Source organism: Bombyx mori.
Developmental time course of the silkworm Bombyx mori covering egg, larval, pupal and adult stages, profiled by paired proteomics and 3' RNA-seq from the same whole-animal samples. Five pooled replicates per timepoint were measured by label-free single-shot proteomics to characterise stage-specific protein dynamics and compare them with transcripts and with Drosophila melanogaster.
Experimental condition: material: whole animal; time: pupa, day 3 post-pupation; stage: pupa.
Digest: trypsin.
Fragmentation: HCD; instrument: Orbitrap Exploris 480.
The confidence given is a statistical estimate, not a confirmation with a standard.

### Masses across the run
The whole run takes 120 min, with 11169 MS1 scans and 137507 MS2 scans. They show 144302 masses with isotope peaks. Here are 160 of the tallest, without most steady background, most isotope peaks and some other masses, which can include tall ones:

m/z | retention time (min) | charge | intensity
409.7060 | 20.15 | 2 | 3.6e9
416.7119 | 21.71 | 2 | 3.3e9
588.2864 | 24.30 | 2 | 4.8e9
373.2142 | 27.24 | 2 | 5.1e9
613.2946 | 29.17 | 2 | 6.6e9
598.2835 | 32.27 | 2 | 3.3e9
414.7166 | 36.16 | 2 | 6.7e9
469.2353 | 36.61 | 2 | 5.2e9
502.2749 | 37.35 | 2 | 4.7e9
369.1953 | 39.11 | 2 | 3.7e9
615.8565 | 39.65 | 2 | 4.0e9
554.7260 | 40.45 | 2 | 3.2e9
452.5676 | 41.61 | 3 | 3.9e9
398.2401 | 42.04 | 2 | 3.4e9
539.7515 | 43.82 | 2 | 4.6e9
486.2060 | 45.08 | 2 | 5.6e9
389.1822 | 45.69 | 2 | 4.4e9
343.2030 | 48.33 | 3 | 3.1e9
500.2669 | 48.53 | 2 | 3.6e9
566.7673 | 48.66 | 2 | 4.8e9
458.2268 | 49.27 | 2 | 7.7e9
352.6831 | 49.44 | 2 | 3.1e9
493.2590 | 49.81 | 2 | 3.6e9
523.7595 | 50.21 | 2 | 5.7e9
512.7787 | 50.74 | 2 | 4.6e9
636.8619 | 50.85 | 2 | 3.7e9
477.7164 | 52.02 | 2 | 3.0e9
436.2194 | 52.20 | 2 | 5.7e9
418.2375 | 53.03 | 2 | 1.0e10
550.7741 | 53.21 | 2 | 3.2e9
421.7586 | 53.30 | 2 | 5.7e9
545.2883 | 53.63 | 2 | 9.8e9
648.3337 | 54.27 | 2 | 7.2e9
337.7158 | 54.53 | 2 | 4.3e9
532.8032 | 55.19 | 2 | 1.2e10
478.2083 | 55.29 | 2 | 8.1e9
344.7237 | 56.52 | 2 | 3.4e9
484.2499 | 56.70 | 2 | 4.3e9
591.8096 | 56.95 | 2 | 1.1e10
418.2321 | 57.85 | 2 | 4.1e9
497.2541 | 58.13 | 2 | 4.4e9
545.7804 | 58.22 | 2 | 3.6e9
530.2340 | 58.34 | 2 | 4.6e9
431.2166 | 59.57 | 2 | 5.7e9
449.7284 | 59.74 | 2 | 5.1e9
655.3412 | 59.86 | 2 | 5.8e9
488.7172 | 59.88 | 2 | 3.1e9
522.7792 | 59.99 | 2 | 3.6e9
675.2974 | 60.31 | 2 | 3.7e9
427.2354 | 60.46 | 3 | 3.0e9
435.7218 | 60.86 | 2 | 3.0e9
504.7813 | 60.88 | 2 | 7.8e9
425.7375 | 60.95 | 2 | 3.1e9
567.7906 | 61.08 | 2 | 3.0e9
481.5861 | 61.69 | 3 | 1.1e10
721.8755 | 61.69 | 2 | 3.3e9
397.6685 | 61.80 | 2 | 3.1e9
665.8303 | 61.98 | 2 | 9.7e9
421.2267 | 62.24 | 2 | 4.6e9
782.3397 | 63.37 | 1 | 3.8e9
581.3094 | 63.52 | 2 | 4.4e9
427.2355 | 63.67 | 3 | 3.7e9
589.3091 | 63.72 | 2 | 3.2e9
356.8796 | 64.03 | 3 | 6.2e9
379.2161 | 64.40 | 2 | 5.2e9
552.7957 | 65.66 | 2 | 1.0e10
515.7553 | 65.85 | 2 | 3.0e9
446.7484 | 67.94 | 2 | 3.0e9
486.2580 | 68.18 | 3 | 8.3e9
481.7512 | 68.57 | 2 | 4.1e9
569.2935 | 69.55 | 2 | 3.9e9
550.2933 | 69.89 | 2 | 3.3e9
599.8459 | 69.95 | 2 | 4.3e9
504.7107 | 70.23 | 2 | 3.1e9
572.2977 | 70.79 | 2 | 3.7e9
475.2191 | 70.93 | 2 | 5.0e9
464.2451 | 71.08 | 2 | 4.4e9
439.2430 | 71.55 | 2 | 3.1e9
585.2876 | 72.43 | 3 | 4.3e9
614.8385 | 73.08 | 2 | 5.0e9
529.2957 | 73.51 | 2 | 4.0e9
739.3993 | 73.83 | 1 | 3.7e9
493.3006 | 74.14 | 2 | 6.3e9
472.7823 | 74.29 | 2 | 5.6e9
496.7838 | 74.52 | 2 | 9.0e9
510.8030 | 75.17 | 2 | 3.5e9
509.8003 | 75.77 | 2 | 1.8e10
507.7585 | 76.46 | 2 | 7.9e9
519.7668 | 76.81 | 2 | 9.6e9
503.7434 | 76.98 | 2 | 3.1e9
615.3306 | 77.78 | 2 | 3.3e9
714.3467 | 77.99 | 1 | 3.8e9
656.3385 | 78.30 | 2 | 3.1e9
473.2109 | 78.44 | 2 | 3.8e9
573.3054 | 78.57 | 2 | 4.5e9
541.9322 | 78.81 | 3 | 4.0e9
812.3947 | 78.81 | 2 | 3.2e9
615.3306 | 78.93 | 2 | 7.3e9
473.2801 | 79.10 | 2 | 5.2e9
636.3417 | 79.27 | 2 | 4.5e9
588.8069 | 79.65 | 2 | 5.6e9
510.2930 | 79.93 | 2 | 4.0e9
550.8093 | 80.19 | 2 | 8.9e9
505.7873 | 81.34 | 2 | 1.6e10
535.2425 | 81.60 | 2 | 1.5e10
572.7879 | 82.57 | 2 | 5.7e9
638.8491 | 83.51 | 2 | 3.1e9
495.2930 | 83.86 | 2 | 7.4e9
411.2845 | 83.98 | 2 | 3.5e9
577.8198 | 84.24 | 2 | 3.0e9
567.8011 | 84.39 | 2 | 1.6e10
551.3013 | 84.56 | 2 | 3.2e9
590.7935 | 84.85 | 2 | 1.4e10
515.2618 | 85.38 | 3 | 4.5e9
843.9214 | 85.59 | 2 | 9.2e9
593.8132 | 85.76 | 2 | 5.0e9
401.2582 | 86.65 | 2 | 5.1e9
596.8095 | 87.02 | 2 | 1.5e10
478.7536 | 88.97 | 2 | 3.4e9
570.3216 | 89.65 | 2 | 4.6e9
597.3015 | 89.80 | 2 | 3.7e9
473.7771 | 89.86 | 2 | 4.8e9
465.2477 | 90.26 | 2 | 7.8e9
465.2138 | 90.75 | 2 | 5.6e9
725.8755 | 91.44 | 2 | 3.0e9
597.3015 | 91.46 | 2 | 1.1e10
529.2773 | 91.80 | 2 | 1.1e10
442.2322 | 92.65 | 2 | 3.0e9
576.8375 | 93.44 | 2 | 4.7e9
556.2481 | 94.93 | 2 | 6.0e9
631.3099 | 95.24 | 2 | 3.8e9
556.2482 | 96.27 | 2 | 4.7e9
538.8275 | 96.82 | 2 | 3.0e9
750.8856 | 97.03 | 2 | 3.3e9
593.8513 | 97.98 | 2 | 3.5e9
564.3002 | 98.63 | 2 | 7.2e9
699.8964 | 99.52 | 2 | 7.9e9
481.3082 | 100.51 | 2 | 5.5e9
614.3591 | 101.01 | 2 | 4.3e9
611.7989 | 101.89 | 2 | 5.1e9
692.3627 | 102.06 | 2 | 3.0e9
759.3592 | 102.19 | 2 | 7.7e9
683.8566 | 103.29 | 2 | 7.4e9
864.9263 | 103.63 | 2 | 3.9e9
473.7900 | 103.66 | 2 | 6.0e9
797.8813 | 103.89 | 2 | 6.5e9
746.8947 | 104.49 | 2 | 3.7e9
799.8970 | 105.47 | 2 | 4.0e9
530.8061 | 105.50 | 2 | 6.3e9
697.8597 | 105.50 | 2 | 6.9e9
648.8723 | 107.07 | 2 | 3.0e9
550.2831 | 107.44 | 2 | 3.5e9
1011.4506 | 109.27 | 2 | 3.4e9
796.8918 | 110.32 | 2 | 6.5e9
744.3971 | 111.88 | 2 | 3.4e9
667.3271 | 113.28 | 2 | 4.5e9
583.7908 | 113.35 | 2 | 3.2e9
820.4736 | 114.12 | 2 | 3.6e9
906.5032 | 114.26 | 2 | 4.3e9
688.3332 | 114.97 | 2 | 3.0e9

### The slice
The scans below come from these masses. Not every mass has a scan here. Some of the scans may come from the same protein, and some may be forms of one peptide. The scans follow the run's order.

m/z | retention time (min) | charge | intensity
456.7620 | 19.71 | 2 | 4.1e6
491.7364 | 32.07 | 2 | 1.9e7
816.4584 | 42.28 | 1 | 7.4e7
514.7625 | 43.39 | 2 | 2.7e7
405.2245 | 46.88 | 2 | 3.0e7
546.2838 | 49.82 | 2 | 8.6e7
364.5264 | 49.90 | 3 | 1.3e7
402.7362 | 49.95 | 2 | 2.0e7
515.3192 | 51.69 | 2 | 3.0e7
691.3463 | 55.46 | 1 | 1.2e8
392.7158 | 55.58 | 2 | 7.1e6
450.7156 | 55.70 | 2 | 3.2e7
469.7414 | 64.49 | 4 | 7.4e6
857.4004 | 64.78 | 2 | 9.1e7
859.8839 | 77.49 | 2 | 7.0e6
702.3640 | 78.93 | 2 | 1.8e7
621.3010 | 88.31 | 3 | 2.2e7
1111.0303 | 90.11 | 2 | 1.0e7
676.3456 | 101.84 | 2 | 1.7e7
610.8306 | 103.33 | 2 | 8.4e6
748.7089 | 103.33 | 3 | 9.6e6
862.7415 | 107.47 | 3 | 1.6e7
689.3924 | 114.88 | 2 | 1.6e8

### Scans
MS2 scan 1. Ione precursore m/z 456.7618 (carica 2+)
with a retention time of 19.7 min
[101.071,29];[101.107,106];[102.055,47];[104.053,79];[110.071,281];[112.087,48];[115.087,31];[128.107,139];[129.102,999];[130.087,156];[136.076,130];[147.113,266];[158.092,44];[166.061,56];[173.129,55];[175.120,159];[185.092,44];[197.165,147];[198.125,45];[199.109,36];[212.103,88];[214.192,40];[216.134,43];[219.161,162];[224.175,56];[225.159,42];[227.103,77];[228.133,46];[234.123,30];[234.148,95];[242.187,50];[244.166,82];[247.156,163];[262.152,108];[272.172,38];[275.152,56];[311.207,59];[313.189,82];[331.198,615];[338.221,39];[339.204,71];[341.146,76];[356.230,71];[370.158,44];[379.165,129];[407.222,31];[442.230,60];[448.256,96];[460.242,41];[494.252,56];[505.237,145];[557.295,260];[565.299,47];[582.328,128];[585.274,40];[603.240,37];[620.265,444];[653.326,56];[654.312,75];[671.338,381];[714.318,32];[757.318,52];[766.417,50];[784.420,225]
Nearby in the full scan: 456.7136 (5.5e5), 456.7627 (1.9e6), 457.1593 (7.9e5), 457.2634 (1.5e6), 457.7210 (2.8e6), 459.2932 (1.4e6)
Annotated peaks: 147.11: y1 +K, 234.15: y2 +S, 331.20: y3 +P, 460.24: y4 +E, 557.30: y5 +P, 671.34: y6 +N, 784.42: y7 +I, 242.19: b2 +KI, 356.23: b3 +N, 582.33: b5 +PE, 766.42: b7 +PS, 129.10: y1-H2O, 130.09: y1-NH3, 216.13: y2-H2O, 313.19: y3-H2O, 442.23: y4-H2O, 653.33: y6-H2O, 654.31: y6-NH3, 224.18: b2-H2O, 225.16: b2-NH3, 338.22: b3-H2O, 339.20: b3-NH3, 565.30: b5-NH3, 101.11: a1, 214.19: a2, 185.09: int. PS, 199.11: int. PE-CO, 212.10: int. NP, 227.10: int. PE, 228.13: int. IN, 341.15: int. NPE, 102.06: immonium E
Possible sequences:
1. KINPEPSK (0.99)
Source protein: Nuclear migration protein nudC (692957, Q2F5N8)

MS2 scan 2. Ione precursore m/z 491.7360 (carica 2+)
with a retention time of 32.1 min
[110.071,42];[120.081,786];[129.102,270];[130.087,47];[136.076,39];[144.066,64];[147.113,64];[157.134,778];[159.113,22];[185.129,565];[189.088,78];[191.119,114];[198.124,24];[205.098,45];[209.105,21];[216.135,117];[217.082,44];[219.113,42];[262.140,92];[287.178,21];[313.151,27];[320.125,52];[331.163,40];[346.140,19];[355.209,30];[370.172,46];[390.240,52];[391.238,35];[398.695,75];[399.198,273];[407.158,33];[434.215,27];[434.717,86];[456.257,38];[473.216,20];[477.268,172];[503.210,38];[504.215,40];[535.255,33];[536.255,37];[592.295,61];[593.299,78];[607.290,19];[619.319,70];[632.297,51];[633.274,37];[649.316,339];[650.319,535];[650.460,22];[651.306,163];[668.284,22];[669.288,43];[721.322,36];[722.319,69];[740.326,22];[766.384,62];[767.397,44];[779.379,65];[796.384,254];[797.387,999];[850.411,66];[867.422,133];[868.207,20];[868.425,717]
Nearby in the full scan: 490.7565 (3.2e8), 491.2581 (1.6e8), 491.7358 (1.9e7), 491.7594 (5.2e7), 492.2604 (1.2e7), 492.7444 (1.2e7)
Annotated peaks: 147.11: y1 +K, 355.21: y3 +HA, 456.26: y4 +T, 619.32: y5 +Y, 766.38: y6 +F, 434.22: y7^2 +T, 217.08: b2 +DT, 129.10: y1-H2O, 130.09: y1-NH3, 850.41: y7-NH3, 346.14: b3-H2O, 189.09: a2, 110.07: immonium H, 120.08: immonium F, 136.08: immonium Y
Possible sequences:
1. DTFYTHAK (0.99)
Source protein: Nuclear migration protein nudC (692957, Q2F5N8)
Likely co-fragmented peptide: IAFGDSKDK (2+), giving 185.13: b2, 262.14: y2, 477.27: y4, 592.30: y5, 649.32: y6, 796.38: y7, 867.42: y8

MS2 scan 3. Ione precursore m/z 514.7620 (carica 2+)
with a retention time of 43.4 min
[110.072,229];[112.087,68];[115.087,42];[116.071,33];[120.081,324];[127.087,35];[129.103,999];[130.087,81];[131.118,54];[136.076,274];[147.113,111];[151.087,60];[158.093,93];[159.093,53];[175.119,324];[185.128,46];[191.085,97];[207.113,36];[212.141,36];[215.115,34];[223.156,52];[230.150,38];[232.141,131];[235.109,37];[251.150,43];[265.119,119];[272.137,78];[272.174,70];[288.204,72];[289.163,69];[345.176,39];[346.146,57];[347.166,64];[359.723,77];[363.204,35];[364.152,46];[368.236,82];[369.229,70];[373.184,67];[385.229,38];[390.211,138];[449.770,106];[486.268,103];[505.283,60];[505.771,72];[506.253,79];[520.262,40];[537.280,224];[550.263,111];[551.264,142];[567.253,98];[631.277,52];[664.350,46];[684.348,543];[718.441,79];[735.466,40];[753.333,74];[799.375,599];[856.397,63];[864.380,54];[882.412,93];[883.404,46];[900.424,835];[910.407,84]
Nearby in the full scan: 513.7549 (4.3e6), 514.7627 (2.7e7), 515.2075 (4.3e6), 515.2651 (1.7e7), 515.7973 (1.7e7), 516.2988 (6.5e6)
Annotated peaks: 175.12: y1 +R, 232.14: y2 +G, 289.16: y3 +G, 390.21: y4 +T, 537.28: y5 +F, 684.35: y6 +F, 799.38: y7 +D, 900.42: y8 +T, 230.15: b2 +KT, 345.18: b3 +D, 158.09: y1-NH3, 215.12: y2-NH3, 272.14: y3-NH3, 373.18: y4-NH3, 882.41: y8-H2O, 883.40: y8-NH3, 212.14: b2-H2O, 506.25: parent-NH3^2, 364.15: int. TDF, 112.09: immonium R-NH3, 120.08: immonium F
Possible sequences:
1. KTDFFTGGR (0.99)
Source protein: Nuclear migration protein nudC (692957, Q2F5N8)

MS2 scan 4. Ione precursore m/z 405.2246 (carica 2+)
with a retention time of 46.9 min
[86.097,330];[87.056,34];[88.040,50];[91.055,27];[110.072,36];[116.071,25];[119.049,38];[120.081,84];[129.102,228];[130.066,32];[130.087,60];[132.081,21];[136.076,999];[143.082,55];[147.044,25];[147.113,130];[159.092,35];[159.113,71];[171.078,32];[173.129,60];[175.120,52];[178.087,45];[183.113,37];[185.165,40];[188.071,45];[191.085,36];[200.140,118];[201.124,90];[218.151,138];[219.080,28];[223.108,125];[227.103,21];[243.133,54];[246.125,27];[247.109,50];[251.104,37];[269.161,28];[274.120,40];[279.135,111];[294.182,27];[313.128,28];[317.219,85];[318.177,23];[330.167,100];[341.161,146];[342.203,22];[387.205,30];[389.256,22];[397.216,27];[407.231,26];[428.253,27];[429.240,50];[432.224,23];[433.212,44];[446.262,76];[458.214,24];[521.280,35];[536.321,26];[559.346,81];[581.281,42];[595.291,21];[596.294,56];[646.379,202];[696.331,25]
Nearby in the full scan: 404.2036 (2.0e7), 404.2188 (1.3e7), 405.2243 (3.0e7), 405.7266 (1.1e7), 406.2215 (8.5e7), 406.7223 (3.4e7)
Annotated peaks: 147.11: y1 +K, 218.15: y2 +A, 317.22: y3 +V, 446.26: y4 +E, 559.35: y5 +I, 646.38: y6 +S, 251.10: b2 +YS, 129.10: y1-H2O, 130.09: y1-NH3, 200.14: y2-H2O, 201.12: y2-NH3, 428.25: y4-H2O, 429.24: y4-NH3, 223.11: a2, 243.13: int. IE, 330.17: int. SIE, 342.20: int. IEV, 86.10: immonium L/I, 136.08: immonium Y
Possible sequences:
1. YSIEVAK (0.95)
Source protein: N-acetyltransferase domain-containing protein (A0A8R2C9P4)

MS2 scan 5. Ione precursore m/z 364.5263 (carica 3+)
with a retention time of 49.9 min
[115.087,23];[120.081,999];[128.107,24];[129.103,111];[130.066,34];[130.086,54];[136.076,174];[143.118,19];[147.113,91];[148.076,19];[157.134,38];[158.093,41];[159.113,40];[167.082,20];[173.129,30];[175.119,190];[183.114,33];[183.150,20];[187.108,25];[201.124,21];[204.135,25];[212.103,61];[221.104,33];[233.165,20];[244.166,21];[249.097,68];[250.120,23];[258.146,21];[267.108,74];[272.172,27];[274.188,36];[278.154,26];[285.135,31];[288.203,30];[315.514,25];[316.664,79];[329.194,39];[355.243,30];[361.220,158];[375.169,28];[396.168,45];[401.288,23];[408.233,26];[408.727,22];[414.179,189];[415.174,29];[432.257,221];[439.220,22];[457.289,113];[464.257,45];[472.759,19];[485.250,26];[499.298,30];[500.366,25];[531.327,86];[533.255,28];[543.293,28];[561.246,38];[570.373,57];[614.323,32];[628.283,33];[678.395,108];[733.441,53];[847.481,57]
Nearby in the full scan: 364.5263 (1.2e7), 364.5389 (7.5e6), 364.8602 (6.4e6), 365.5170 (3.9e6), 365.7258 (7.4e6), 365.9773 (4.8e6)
Annotated peaks: 175.12: y1 +R, 274.19: y2 +V, 361.22: y3 +S, 432.26: y4 +A, 531.33: y5 +V, 678.40: y6 +F, 408.23: y7^2 +H, 414.18: b3 +FEH, 561.25: b4 +F, 158.09: y1-NH3, 396.17: b3-H2O, 533.26: a4, 159.11: int. SV-CO, 187.11: int. SV, 249.10: int. EH-H2O, 258.15: int. VAS, 267.11: int. EH, 285.14: int. HF, 120.08: immonium F
Possible sequences:
1. FEHFVASVR (0.99)
Source protein: Cathepsin O (A0A8R2M085)

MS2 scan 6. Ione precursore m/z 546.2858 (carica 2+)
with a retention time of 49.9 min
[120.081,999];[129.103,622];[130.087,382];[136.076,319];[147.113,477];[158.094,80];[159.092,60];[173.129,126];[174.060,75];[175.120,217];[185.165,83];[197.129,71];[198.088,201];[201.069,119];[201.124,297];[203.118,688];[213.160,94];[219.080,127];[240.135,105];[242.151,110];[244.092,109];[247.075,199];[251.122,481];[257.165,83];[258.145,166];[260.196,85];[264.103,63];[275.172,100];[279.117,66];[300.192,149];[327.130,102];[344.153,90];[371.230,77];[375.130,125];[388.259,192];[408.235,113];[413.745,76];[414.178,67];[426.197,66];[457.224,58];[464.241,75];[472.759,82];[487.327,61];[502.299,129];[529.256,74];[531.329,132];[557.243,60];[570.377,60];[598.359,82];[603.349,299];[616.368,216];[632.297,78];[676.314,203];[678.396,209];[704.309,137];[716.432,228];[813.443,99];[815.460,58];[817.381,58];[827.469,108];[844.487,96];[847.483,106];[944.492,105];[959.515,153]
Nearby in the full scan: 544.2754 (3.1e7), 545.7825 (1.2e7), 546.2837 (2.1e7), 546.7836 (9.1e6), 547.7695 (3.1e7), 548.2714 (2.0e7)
Annotated peaks: 147.11: y1 +K, 260.20: y2 +L, 388.26: y3 +Q, 502.30: y4 +N, 603.35: y5 +T, 716.43: y6 +L, 844.49: y7 +Q, 959.52: y8 +D, 247.08: b2 +MD, 375.13: b3 +Q, 129.10: y1-H2O, 130.09: y1-NH3, 371.23: y3-NH3, 827.47: y7-NH3, 413.75: y7-H2O^2, 219.08: a2
Possible sequences:
1. MDQLTNQLK with an M+1 precursor (0.90)
Likely co-fragmented peptide: FEHFVASVR (2+), giving 175.12: y1, 414.18: b3, 531.33: y5, 678.40: y6, 944.49: y8

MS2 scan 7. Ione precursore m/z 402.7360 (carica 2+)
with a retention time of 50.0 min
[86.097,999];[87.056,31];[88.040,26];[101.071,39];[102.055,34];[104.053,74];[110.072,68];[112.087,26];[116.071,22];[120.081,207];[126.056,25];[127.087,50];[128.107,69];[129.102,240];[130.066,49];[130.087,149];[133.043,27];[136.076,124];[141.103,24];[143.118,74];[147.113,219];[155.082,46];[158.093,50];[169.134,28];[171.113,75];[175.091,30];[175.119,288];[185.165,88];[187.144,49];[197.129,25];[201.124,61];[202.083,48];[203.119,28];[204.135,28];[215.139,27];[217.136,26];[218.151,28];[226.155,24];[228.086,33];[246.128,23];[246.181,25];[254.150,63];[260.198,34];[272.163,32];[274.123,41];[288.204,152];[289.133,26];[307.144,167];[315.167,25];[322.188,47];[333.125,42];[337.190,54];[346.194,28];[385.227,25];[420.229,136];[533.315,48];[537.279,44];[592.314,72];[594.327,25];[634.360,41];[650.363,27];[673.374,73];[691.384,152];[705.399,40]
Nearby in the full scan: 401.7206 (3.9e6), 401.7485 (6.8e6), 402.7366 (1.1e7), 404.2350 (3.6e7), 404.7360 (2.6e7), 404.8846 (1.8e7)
Annotated peaks: 147.11: y1 +K, 307.14: y2 +C(cam), 420.23: y3 +L, 533.32: y4 +I, 634.36: y5 +T, 691.38: y6 +G, 346.19: y6^2, 171.11: b2 +LG, 272.16: b3 +T, 129.10: y1-H2O, 130.09: y1-NH3, 289.13: y2-H2O, 673.37: y6-H2O, 337.19: y6-H2O^2, 254.15: b3-H2O, 143.12: a2, 187.14: int. TI-CO, 197.13: int. TI-H2O, 215.14: int. TI, 246.13: int. LC(cam)-CO, 274.12: int. LC(cam), 86.10: immonium L/I, 133.04: immonium C(cam)
Possible sequences:
1. LGTILC(cam)K (0.99)
Source protein: N-acetyltransferase domain-containing protein (A0A8R2C9P4)

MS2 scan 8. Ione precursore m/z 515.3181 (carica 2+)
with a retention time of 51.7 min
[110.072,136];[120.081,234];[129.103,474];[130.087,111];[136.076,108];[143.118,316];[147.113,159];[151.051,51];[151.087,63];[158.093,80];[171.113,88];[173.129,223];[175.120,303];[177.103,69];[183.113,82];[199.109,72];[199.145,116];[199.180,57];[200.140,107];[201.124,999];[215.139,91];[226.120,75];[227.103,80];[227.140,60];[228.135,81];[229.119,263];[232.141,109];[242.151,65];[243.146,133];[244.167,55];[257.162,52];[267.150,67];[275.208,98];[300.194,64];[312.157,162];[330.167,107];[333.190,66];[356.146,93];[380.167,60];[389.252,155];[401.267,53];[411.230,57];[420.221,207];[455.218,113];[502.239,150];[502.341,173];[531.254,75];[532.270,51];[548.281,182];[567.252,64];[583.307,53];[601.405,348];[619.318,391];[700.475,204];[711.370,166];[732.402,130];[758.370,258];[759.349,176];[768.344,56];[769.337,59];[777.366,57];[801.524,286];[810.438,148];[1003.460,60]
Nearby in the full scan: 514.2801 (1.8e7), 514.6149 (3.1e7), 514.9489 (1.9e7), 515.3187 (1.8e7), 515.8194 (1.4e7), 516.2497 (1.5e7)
Annotated peaks: 147.11: y1 +K, 275.21: y2 +K, 389.25: y3 +N, 502.34: y4 +I, 601.41: y5 +V, 700.48: y6 +V, 801.52: y7 +T, 401.27: y7^2, 229.12: b2 +DL, 330.17: b3 +T, 129.10: y1-H2O, 130.09: y1-NH3, 312.16: b3-H2O, 411.23: b4-H2O, 201.12: a2, 300.19: int. TVV
Possible sequences:
1. DLTVVINKK (0.99)
Source protein: Nuclear migration protein nudC (692957, Q2F5N8)
Likely co-fragmented peptide: NLKPEEVIAQSGTR (3+), giving 175.12: y1, 228.14: b2, 333.19: y3, 420.22: y4, 548.28: y5, 619.32: y6, 711.37: b6, 732.40: y7, 810.44: b7

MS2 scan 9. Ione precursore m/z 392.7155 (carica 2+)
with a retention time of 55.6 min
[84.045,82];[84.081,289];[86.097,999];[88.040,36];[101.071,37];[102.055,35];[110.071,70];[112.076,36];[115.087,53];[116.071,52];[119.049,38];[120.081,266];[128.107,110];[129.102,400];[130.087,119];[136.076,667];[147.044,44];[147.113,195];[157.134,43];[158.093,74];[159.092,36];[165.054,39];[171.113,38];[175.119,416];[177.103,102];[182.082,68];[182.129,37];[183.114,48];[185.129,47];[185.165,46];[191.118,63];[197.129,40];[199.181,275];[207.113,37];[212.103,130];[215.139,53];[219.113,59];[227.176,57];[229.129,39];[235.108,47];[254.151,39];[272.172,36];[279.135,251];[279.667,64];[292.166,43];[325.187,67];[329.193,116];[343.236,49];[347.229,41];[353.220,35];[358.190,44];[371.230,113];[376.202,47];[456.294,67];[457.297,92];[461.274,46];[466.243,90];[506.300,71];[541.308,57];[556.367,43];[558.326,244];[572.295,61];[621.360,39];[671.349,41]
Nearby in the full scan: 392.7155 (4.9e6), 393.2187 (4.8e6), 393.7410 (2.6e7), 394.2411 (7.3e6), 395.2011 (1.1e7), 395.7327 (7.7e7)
Annotated peaks: no ion series assigned
Possible sequences: no reliable match

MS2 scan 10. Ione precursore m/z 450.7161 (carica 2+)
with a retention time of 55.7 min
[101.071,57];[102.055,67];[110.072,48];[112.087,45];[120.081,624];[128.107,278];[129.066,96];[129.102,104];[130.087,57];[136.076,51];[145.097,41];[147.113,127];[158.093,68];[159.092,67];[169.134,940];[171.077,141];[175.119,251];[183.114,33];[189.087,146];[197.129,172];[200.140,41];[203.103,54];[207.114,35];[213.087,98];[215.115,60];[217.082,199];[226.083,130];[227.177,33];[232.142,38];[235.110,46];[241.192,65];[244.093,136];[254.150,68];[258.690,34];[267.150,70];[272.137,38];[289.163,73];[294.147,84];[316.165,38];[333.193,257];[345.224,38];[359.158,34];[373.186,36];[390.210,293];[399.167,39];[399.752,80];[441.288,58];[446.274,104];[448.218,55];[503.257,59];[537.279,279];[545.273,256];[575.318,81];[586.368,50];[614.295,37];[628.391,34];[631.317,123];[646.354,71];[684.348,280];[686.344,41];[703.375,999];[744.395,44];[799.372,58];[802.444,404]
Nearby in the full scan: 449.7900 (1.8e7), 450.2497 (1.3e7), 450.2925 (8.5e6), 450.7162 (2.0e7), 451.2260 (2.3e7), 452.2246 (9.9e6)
Against scan 3, the neutral mass is about 128.09 Da lighter. The peaks in common include scan 3's y1, y2, y3, y4, y5, y6 and y7. Moved by the same mass: scan 3's b3 to 217.08 (b2 here).
Annotated peaks: 175.12: y1 +R, 232.14: y2 +G, 289.16: y3 +G, 390.21: y4 +T, 537.28: y5 +F, 684.35: y6 +F, 799.37: y7 +D, 217.08: b2 +TD, 158.09: y1-NH3, 215.12: y2-NH3, 272.14: y3-NH3, 373.19: y4-NH3, 189.09: a2, 112.09: immonium R-NH3, 120.08: immonium F
Possible sequences:
1. TDFFTGGR (0.99)
Source protein: Nuclear migration protein nudC (692957, Q2F5N8)

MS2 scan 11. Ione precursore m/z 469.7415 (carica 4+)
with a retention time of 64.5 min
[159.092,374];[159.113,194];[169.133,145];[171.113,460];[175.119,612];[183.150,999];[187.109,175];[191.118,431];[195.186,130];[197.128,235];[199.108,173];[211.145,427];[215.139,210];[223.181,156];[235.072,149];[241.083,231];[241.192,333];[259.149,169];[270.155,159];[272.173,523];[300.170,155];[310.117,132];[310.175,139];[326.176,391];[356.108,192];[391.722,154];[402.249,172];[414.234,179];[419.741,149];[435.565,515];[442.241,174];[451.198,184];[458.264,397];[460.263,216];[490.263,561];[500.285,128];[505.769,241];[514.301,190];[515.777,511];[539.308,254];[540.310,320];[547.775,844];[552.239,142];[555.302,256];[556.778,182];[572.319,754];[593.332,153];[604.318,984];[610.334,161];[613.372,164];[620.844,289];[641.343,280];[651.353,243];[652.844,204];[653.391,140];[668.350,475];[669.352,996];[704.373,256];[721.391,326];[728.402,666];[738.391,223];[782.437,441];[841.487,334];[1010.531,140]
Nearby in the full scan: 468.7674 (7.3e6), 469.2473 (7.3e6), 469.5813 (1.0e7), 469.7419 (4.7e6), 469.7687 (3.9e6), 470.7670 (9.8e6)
Annotated peaks: no ion series assigned
Possible sequences: unassigned

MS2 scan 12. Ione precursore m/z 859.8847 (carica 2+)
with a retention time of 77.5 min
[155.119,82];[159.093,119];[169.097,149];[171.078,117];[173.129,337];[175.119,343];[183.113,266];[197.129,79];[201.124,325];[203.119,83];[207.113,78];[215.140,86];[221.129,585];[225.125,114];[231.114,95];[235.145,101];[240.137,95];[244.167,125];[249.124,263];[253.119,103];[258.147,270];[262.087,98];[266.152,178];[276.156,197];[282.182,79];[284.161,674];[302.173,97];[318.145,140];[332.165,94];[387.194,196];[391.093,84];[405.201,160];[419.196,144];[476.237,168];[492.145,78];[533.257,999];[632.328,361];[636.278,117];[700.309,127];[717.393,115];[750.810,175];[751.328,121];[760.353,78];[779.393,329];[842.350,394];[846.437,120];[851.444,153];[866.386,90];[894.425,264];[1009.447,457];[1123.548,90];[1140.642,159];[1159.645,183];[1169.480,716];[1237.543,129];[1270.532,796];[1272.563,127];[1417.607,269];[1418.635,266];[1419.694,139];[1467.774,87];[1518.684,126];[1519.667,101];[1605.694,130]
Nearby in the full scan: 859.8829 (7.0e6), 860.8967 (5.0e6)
Annotated peaks: 276.16: y2 +EK, 405.20: y3 +E, 476.24: y4 +A, 533.26: y5 +G, 632.33: y6 +V, 779.39: y7 +F, 894.43: y8 +D, 1009.45: y9 +D, 1169.48: y10 +C(cam), 1270.53: y11 +T, 1417.61: y12 +F, 1605.69: y14 +ST, 201.12: b2 +IS, 302.17: b3 +T, 258.15: y2-H2O, 387.19: y3-H2O, 700.31: y12-H2O^2, 750.81: y13-H2O^2, 183.11: b2-H2O, 284.16: b3-H2O, 173.13: a2, 221.13: int. TF-CO, 231.11: int. TF-H2O, 249.12: int. TF, 262.09: int. TC(cam), 391.09: int. C(cam)DD, 419.20: int. DFVG, 492.15: int. TC(cam)DD
Possible sequences:
1. ISTFTC(cam)DDFVGAEEK (0.99)
Source protein: Cathepsin O (A0A8R2M085)

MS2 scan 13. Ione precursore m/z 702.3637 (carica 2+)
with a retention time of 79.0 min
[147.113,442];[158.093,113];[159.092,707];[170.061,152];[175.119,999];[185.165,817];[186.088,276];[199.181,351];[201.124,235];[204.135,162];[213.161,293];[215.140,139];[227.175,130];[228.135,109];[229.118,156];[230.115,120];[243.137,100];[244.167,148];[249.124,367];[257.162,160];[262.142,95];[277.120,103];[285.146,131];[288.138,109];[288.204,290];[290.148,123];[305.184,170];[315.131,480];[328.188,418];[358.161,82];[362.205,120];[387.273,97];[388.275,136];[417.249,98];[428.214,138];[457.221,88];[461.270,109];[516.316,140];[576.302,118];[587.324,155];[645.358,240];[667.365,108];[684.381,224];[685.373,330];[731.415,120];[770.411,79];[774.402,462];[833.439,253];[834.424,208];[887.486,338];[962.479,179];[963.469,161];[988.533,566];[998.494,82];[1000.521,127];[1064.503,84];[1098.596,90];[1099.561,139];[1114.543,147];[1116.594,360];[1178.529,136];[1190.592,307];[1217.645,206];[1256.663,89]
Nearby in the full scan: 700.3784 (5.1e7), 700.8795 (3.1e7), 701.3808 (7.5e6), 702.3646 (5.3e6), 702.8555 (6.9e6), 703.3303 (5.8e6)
Annotated peaks: 175.12: y1 +R, 288.20: y2 +I, 417.25: y3 +E, 516.32: y4 +V, 645.36: y5 +E, 774.40: y6 +E, 887.49: y7 +L, 988.53: y8 +T, 1116.59: y9 +Q, 1217.65: y10 +T, 288.14: b2 +WT, 158.09: y1-NH3, 1099.56: y9-NH3, 358.16: int. EEV, 159.09: immonium W
Possible sequences:
1. WTQTLEEVEIR (0.99)
Source protein: Nuclear migration protein nudC (692957, Q2F5N8)
Likely co-fragmented peptide: VIDLEGTVDVQSK (2+), giving 147.11: y1, 213.16: b2, 328.19: b3, 362.21: y3, 461.27: y4, 576.30: y5, 833.44: y8, 962.48: y9, 1190.59: y11

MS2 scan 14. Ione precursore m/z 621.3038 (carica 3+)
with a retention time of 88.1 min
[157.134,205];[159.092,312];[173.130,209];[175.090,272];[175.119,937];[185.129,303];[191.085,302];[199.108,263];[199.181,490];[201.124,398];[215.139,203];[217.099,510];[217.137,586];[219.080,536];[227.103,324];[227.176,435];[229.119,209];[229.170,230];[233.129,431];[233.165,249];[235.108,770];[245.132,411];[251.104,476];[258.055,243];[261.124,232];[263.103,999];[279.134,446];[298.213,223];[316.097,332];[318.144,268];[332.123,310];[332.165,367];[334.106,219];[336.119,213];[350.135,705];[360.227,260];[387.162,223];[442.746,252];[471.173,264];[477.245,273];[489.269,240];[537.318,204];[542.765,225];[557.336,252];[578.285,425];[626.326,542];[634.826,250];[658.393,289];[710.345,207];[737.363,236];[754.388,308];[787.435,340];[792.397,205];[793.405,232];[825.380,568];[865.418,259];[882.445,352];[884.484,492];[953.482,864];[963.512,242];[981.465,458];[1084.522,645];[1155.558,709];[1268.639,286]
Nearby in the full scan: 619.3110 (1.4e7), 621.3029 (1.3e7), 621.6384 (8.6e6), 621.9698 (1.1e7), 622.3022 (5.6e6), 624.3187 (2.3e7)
Annotated peaks: 360.23: y4, 489.27: y5 +E, 626.33: y6 +H, 754.39: y7 +Q, 882.45: y8 +Q, 953.48: y9 +A, 477.25: y9^2, 1084.52: y10 +M, 542.77: y10^2, 1155.56: y11 +A, 578.29: y11^2, 1268.64: y12 +L, 634.83: y12^2, 263.10: b2 +FD, 350.14: b3 +S, 737.36: y7-NH3, 865.42: y8-NH3, 332.12: b3-H2O, 235.11: a2, 298.21: int. LLA, 316.10: int. DSM-H2O, 332.17: int. SML, 334.11: int. DSM
Possible sequences:
1. FDSMLLAMAQQHEGGVK (0.99)
Source protein: Nuclear migration protein nudC (692957, Q2F5N8)

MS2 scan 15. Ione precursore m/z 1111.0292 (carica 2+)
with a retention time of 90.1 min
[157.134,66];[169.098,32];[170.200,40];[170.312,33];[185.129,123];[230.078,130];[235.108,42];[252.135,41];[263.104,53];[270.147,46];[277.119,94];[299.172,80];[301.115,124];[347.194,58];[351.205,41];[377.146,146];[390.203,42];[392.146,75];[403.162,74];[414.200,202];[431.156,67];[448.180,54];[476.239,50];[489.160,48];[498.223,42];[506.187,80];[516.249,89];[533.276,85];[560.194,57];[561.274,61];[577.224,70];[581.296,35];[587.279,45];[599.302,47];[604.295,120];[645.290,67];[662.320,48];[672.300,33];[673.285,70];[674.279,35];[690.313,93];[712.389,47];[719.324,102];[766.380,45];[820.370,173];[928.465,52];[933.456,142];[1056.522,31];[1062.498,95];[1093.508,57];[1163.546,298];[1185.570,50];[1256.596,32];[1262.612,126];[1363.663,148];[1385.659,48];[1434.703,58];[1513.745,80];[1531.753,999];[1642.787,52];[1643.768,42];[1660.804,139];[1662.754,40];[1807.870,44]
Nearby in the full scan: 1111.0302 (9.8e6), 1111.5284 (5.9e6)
Annotated peaks: 347.19: y3 +AEK, 476.24: y4 +E, 604.30: y5 +Q, 719.32: y6 +D, 820.37: y7 +T, 933.46: y8 +L, 1062.50: y9 +E, 1163.55: y10 +T, 1262.61: y11 +V, 1363.66: y12 +T, 1434.70: y13 +A, 1531.75: y14 +P, 766.38: y14^2, 1660.80: y15 +E, 1807.87: y16 +F, 185.13: b2 +LA, 299.17: b3 +N, 414.20: b4 +D, 561.27: b5 +F, 690.31: b6 +E, 1513.75: y14-H2O, 1642.79: y15-H2O, 1643.77: y15-NH3, 672.30: b6-H2O, 673.29: b6-NH3, 157.13: a2, 533.28: a5, 662.32: a6, 169.10: int. PA, 230.08: int. ND, 235.11: int. DF-CO, 252.14: int. PAT-H2O, 263.10: int. DF, 270.15: int. PAT, 277.12: int. FE, 301.12: int. AND, 377.15: int. NDF, 392.15: int. DFE, 448.18: int. ANDF, 506.19: int. NDFE, 599.30: int. PATVTE
Possible sequences:
1. LANDFEPATVTELTDQEAEK (0.99)
Source protein: Nuclear migration protein nudC (692957, Q2F5N8)

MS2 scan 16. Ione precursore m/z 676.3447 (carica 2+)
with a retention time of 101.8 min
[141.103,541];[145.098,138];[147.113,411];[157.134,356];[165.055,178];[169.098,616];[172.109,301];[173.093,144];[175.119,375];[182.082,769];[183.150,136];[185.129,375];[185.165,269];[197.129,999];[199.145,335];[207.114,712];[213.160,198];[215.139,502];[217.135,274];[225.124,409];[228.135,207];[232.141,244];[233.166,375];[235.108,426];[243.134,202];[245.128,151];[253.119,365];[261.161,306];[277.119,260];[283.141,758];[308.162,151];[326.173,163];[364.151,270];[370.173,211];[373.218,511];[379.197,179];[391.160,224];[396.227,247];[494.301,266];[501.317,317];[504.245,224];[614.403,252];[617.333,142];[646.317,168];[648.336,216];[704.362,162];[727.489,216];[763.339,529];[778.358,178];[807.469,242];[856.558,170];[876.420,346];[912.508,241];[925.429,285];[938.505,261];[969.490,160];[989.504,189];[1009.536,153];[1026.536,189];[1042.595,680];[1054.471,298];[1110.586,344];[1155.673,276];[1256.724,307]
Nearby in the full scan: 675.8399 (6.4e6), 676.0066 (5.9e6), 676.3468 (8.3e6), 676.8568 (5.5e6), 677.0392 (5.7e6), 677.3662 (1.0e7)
Annotated peaks: 175.12: y1 +R, 232.14: y2 +G, 646.32: y6, 185.13: b2 +AL, 157.13: a2
Possible sequences:
1. ALIEFMAEVDGR with an M+1 precursor (0.40)
Source protein: N-acetyltransferase domain-containing protein (A0A8R2C9P4), if the peptide is right

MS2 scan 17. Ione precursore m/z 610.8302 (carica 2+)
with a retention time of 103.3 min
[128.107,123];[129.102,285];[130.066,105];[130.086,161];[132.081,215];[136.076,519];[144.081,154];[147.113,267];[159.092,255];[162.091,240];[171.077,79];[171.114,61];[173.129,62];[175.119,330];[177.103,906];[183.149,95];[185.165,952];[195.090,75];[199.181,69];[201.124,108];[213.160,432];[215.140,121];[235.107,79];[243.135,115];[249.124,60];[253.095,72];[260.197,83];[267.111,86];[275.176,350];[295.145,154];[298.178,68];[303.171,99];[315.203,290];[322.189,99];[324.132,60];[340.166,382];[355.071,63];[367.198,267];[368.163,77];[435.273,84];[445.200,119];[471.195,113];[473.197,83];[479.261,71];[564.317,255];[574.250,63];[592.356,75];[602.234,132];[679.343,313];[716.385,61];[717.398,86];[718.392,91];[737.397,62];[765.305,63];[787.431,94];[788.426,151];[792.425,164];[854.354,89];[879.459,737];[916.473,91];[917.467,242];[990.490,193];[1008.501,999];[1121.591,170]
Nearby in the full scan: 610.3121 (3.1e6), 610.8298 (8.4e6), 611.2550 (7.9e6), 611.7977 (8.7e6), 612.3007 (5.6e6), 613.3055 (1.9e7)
Annotated peaks: 175.12: y1 +R, 322.19: y2 +F, 435.27: y3 +I, 564.32: y4 +E, 679.34: y5 +D, 792.43: y6 +L, 879.46: y7 +S, 1008.50: y8 +E, 1121.59: y9 +L, 213.16: b2 +VL, 990.49: y8-H2O, 185.17: a2
Possible sequences:
1. VLESLDEIFR (0.99)
Source protein: Spatacsin C-terminal domain-containing protein (A0A8R2GBQ6)

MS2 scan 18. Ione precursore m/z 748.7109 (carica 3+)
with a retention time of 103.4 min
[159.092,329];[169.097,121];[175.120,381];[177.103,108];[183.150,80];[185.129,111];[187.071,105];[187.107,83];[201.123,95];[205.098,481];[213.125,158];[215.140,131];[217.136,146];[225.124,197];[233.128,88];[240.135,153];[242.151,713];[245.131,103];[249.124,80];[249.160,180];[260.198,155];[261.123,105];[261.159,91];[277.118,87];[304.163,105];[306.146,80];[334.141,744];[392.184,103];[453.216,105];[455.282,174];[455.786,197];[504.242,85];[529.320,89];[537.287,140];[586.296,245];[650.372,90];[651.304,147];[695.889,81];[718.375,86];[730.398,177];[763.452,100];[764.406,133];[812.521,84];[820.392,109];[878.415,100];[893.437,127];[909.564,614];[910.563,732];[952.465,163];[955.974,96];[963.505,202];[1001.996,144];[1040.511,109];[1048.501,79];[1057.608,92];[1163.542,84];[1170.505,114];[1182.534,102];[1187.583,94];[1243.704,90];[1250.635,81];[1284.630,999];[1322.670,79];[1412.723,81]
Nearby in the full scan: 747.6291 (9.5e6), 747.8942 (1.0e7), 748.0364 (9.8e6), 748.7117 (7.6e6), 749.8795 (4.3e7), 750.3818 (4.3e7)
Annotated peaks: 175.12: y1 +R, 304.16: y2 +E, 504.24: y4 +AE, 651.30: y5 +F, 764.41: y6 +I, 893.44: y7 +E, 1040.51: y8 +F, 1187.58: y9 +F, 1284.63: y10 +P, 1412.72: y11 +K, 952.47: y16^2, 1002.00: y17^2 +V, 242.15: b2 +LQ, 225.12: b2-NH3
Possible sequences:
1. LQVSSSTEKPFFEIFAEER (0.99)
Source protein: N-acetyltransferase domain-containing protein (A0A8R2C9P4)

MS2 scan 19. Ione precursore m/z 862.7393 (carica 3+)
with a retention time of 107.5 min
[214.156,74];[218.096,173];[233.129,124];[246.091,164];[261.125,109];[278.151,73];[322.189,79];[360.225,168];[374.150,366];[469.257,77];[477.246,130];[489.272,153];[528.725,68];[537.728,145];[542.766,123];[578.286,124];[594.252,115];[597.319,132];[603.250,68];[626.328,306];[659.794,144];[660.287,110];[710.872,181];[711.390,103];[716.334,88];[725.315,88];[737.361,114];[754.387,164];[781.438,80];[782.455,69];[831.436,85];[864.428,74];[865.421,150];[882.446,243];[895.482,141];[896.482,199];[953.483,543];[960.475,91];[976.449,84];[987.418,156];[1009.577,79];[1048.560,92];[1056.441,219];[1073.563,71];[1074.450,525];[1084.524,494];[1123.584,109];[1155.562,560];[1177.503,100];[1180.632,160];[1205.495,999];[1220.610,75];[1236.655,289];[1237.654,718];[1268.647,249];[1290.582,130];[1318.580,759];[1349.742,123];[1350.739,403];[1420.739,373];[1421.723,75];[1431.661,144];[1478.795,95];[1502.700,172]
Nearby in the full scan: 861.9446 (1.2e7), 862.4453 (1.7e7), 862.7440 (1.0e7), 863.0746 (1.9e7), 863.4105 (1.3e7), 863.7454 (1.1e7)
Compared with scan 14, this peptide measures about 724.31 Da heavier. Recurring here: scan 14's y8, y9, y9^2, y10, y10^2, y11, y11^2 and y12. Moved by the same mass: that scan's b2 to 987.42 (b8 here), b3 to 1074.45 (b9 here).
Annotated peaks: 360.23: y4, 489.27: y5 +E, 626.33: y6 +H, 754.39: y7 +Q, 882.45: y8 +Q, 953.48: y9 +A, 477.25: y9^2, 1084.52: y10 +M, 542.77: y10^2, 1155.56: y11 +A, 578.29: y11^2, 1268.65: y12 +L, 987.42: b8, 1074.45: b9 +S, 537.73: b9^2, 1205.50: b10 +M, 603.25: b10^2, 1318.58: b11 +L, 659.79: b11^2, 1431.66: b12 +L, 716.33: b12^2, 1502.70: b13 +A, 737.36: y7-NH3, 864.43: y8-H2O, 865.42: y8-NH3, 1056.44: b9-H2O, 528.73: b9-H2O^2, 1177.50: a10, 1290.58: a11
Possible sequences:
1. (ac)-ANDPERFDSMLLAMAQQHEGGVK (0.99)
Source protein: Nuclear migration protein nudC (692957, Q2F5N8)
Likely co-fragmented peptide: NMQLGGNINAIQFFR (2+), giving 246.09: b2, 322.19: y2, 374.15: b3, 469.26: y3, 597.32: y4, 781.44: y6, 895.48: y7, 1236.66: y11, 1349.74: y12

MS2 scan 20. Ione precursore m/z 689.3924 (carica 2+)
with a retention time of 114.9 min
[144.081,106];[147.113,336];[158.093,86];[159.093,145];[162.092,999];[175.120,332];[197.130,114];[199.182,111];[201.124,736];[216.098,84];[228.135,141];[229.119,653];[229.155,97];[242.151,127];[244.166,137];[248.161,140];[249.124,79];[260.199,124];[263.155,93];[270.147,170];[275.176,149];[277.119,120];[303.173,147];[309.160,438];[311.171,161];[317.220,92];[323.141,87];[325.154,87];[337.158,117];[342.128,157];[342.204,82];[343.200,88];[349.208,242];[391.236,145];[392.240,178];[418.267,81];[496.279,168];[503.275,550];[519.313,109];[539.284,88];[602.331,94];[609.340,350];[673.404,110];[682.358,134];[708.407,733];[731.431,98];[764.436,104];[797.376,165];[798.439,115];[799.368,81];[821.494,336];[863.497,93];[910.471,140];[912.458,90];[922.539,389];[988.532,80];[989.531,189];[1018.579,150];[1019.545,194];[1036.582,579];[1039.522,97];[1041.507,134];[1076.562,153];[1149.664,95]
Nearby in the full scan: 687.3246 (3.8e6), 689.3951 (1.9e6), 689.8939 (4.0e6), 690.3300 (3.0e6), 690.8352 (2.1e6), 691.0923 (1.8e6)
Annotated peaks: 175.12: y1 +R, 609.34: y5, 708.41: y6 +V, 821.49: y7 +I, 922.54: y8 +T, 1036.58: y9 +N, 1149.66: y10 +L, 229.12: b2 +DL, 342.20: b3 +L, 158.09: y1-NH3, 1018.58: y9-H2O, 539.28: b5-H2O, 201.12: a2
Possible sequences:
1. DLLNTIVSFLSR (0.99)
Source protein: Nuclear migration protein nudC (692957, Q2F5N8)

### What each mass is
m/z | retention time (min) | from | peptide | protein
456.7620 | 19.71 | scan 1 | KINPEPSK | Nuclear migration protein nudC (Q2F5N8)
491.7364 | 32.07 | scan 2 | DTFYTHAK | Nuclear migration protein nudC (Q2F5N8)
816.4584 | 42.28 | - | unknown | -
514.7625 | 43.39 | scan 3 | KTDFFTGGR | Nuclear migration protein nudC (Q2F5N8)
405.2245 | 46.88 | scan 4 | YSIEVAK | N-acetyltransferase domain-containing protein (A0A8R2C9P4)
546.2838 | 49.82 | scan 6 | MDQLTNQLK with an M+1 precursor | -
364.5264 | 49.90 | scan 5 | FEHFVASVR | Cathepsin O (A0A8R2M085)
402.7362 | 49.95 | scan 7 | LGTILC(cam)K | N-acetyltransferase domain-containing protein (A0A8R2C9P4)
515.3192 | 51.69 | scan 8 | DLTVVINKK | Nuclear migration protein nudC (Q2F5N8)
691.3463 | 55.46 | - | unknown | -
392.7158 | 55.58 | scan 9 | unknown | -
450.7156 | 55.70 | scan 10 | TDFFTGGR | Nuclear migration protein nudC (Q2F5N8)
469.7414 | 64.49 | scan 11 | unknown | -
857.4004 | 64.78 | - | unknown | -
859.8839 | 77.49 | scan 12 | ISTFTC(cam)DDFVGAEEK | Cathepsin O (A0A8R2M085)
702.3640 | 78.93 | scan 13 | WTQTLEEVEIR | Nuclear migration protein nudC (Q2F5N8)
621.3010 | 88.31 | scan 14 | FDSMLLAMAQQHEGGVK | Nuclear migration protein nudC (Q2F5N8)
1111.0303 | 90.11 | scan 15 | LANDFEPATVTELTDQEAEK | Nuclear migration protein nudC (Q2F5N8)
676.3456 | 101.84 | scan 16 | ALIEFMAEVDGR with an M+1 precursor (only a guess) | N-acetyltransferase domain-containing protein (A0A8R2C9P4), if the peptide is right
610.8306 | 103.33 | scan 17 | VLESLDEIFR | Spatacsin C-terminal domain-containing protein (A0A8R2GBQ6)
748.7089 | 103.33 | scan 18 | LQVSSSTEKPFFEIFAEER | N-acetyltransferase domain-containing protein (A0A8R2C9P4)
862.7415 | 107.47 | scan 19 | (ac)-ANDPERFDSMLLAMAQQHEGGVK | Nuclear migration protein nudC (Q2F5N8)
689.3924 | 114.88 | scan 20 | DLLNTIVSFLSR | Nuclear migration protein nudC (Q2F5N8)

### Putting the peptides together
- Scans 1, 2, 3, 8, 10, 13, 14, 15, 19 and 20: 10 peptides of Nuclear migration protein nudC (692957, Q2F5N8). These scans cover residues 2-45, 55-62, 94-113, 171-181, 192-200 and 263-270 of its 326 residues.
- Scans 4, 7 and 18: 3 peptides of N-acetyltransferase domain-containing protein (A0A8R2C9P4). These scans cover residues 86-104 and 152-165 of its 254 residues. Scan 16 may belong here too.
- Scans 5 and 12: 2 peptides of Cathepsin O (A0A8R2M085). These scans cover residues 60-68 and 279-293 of its 754 residues.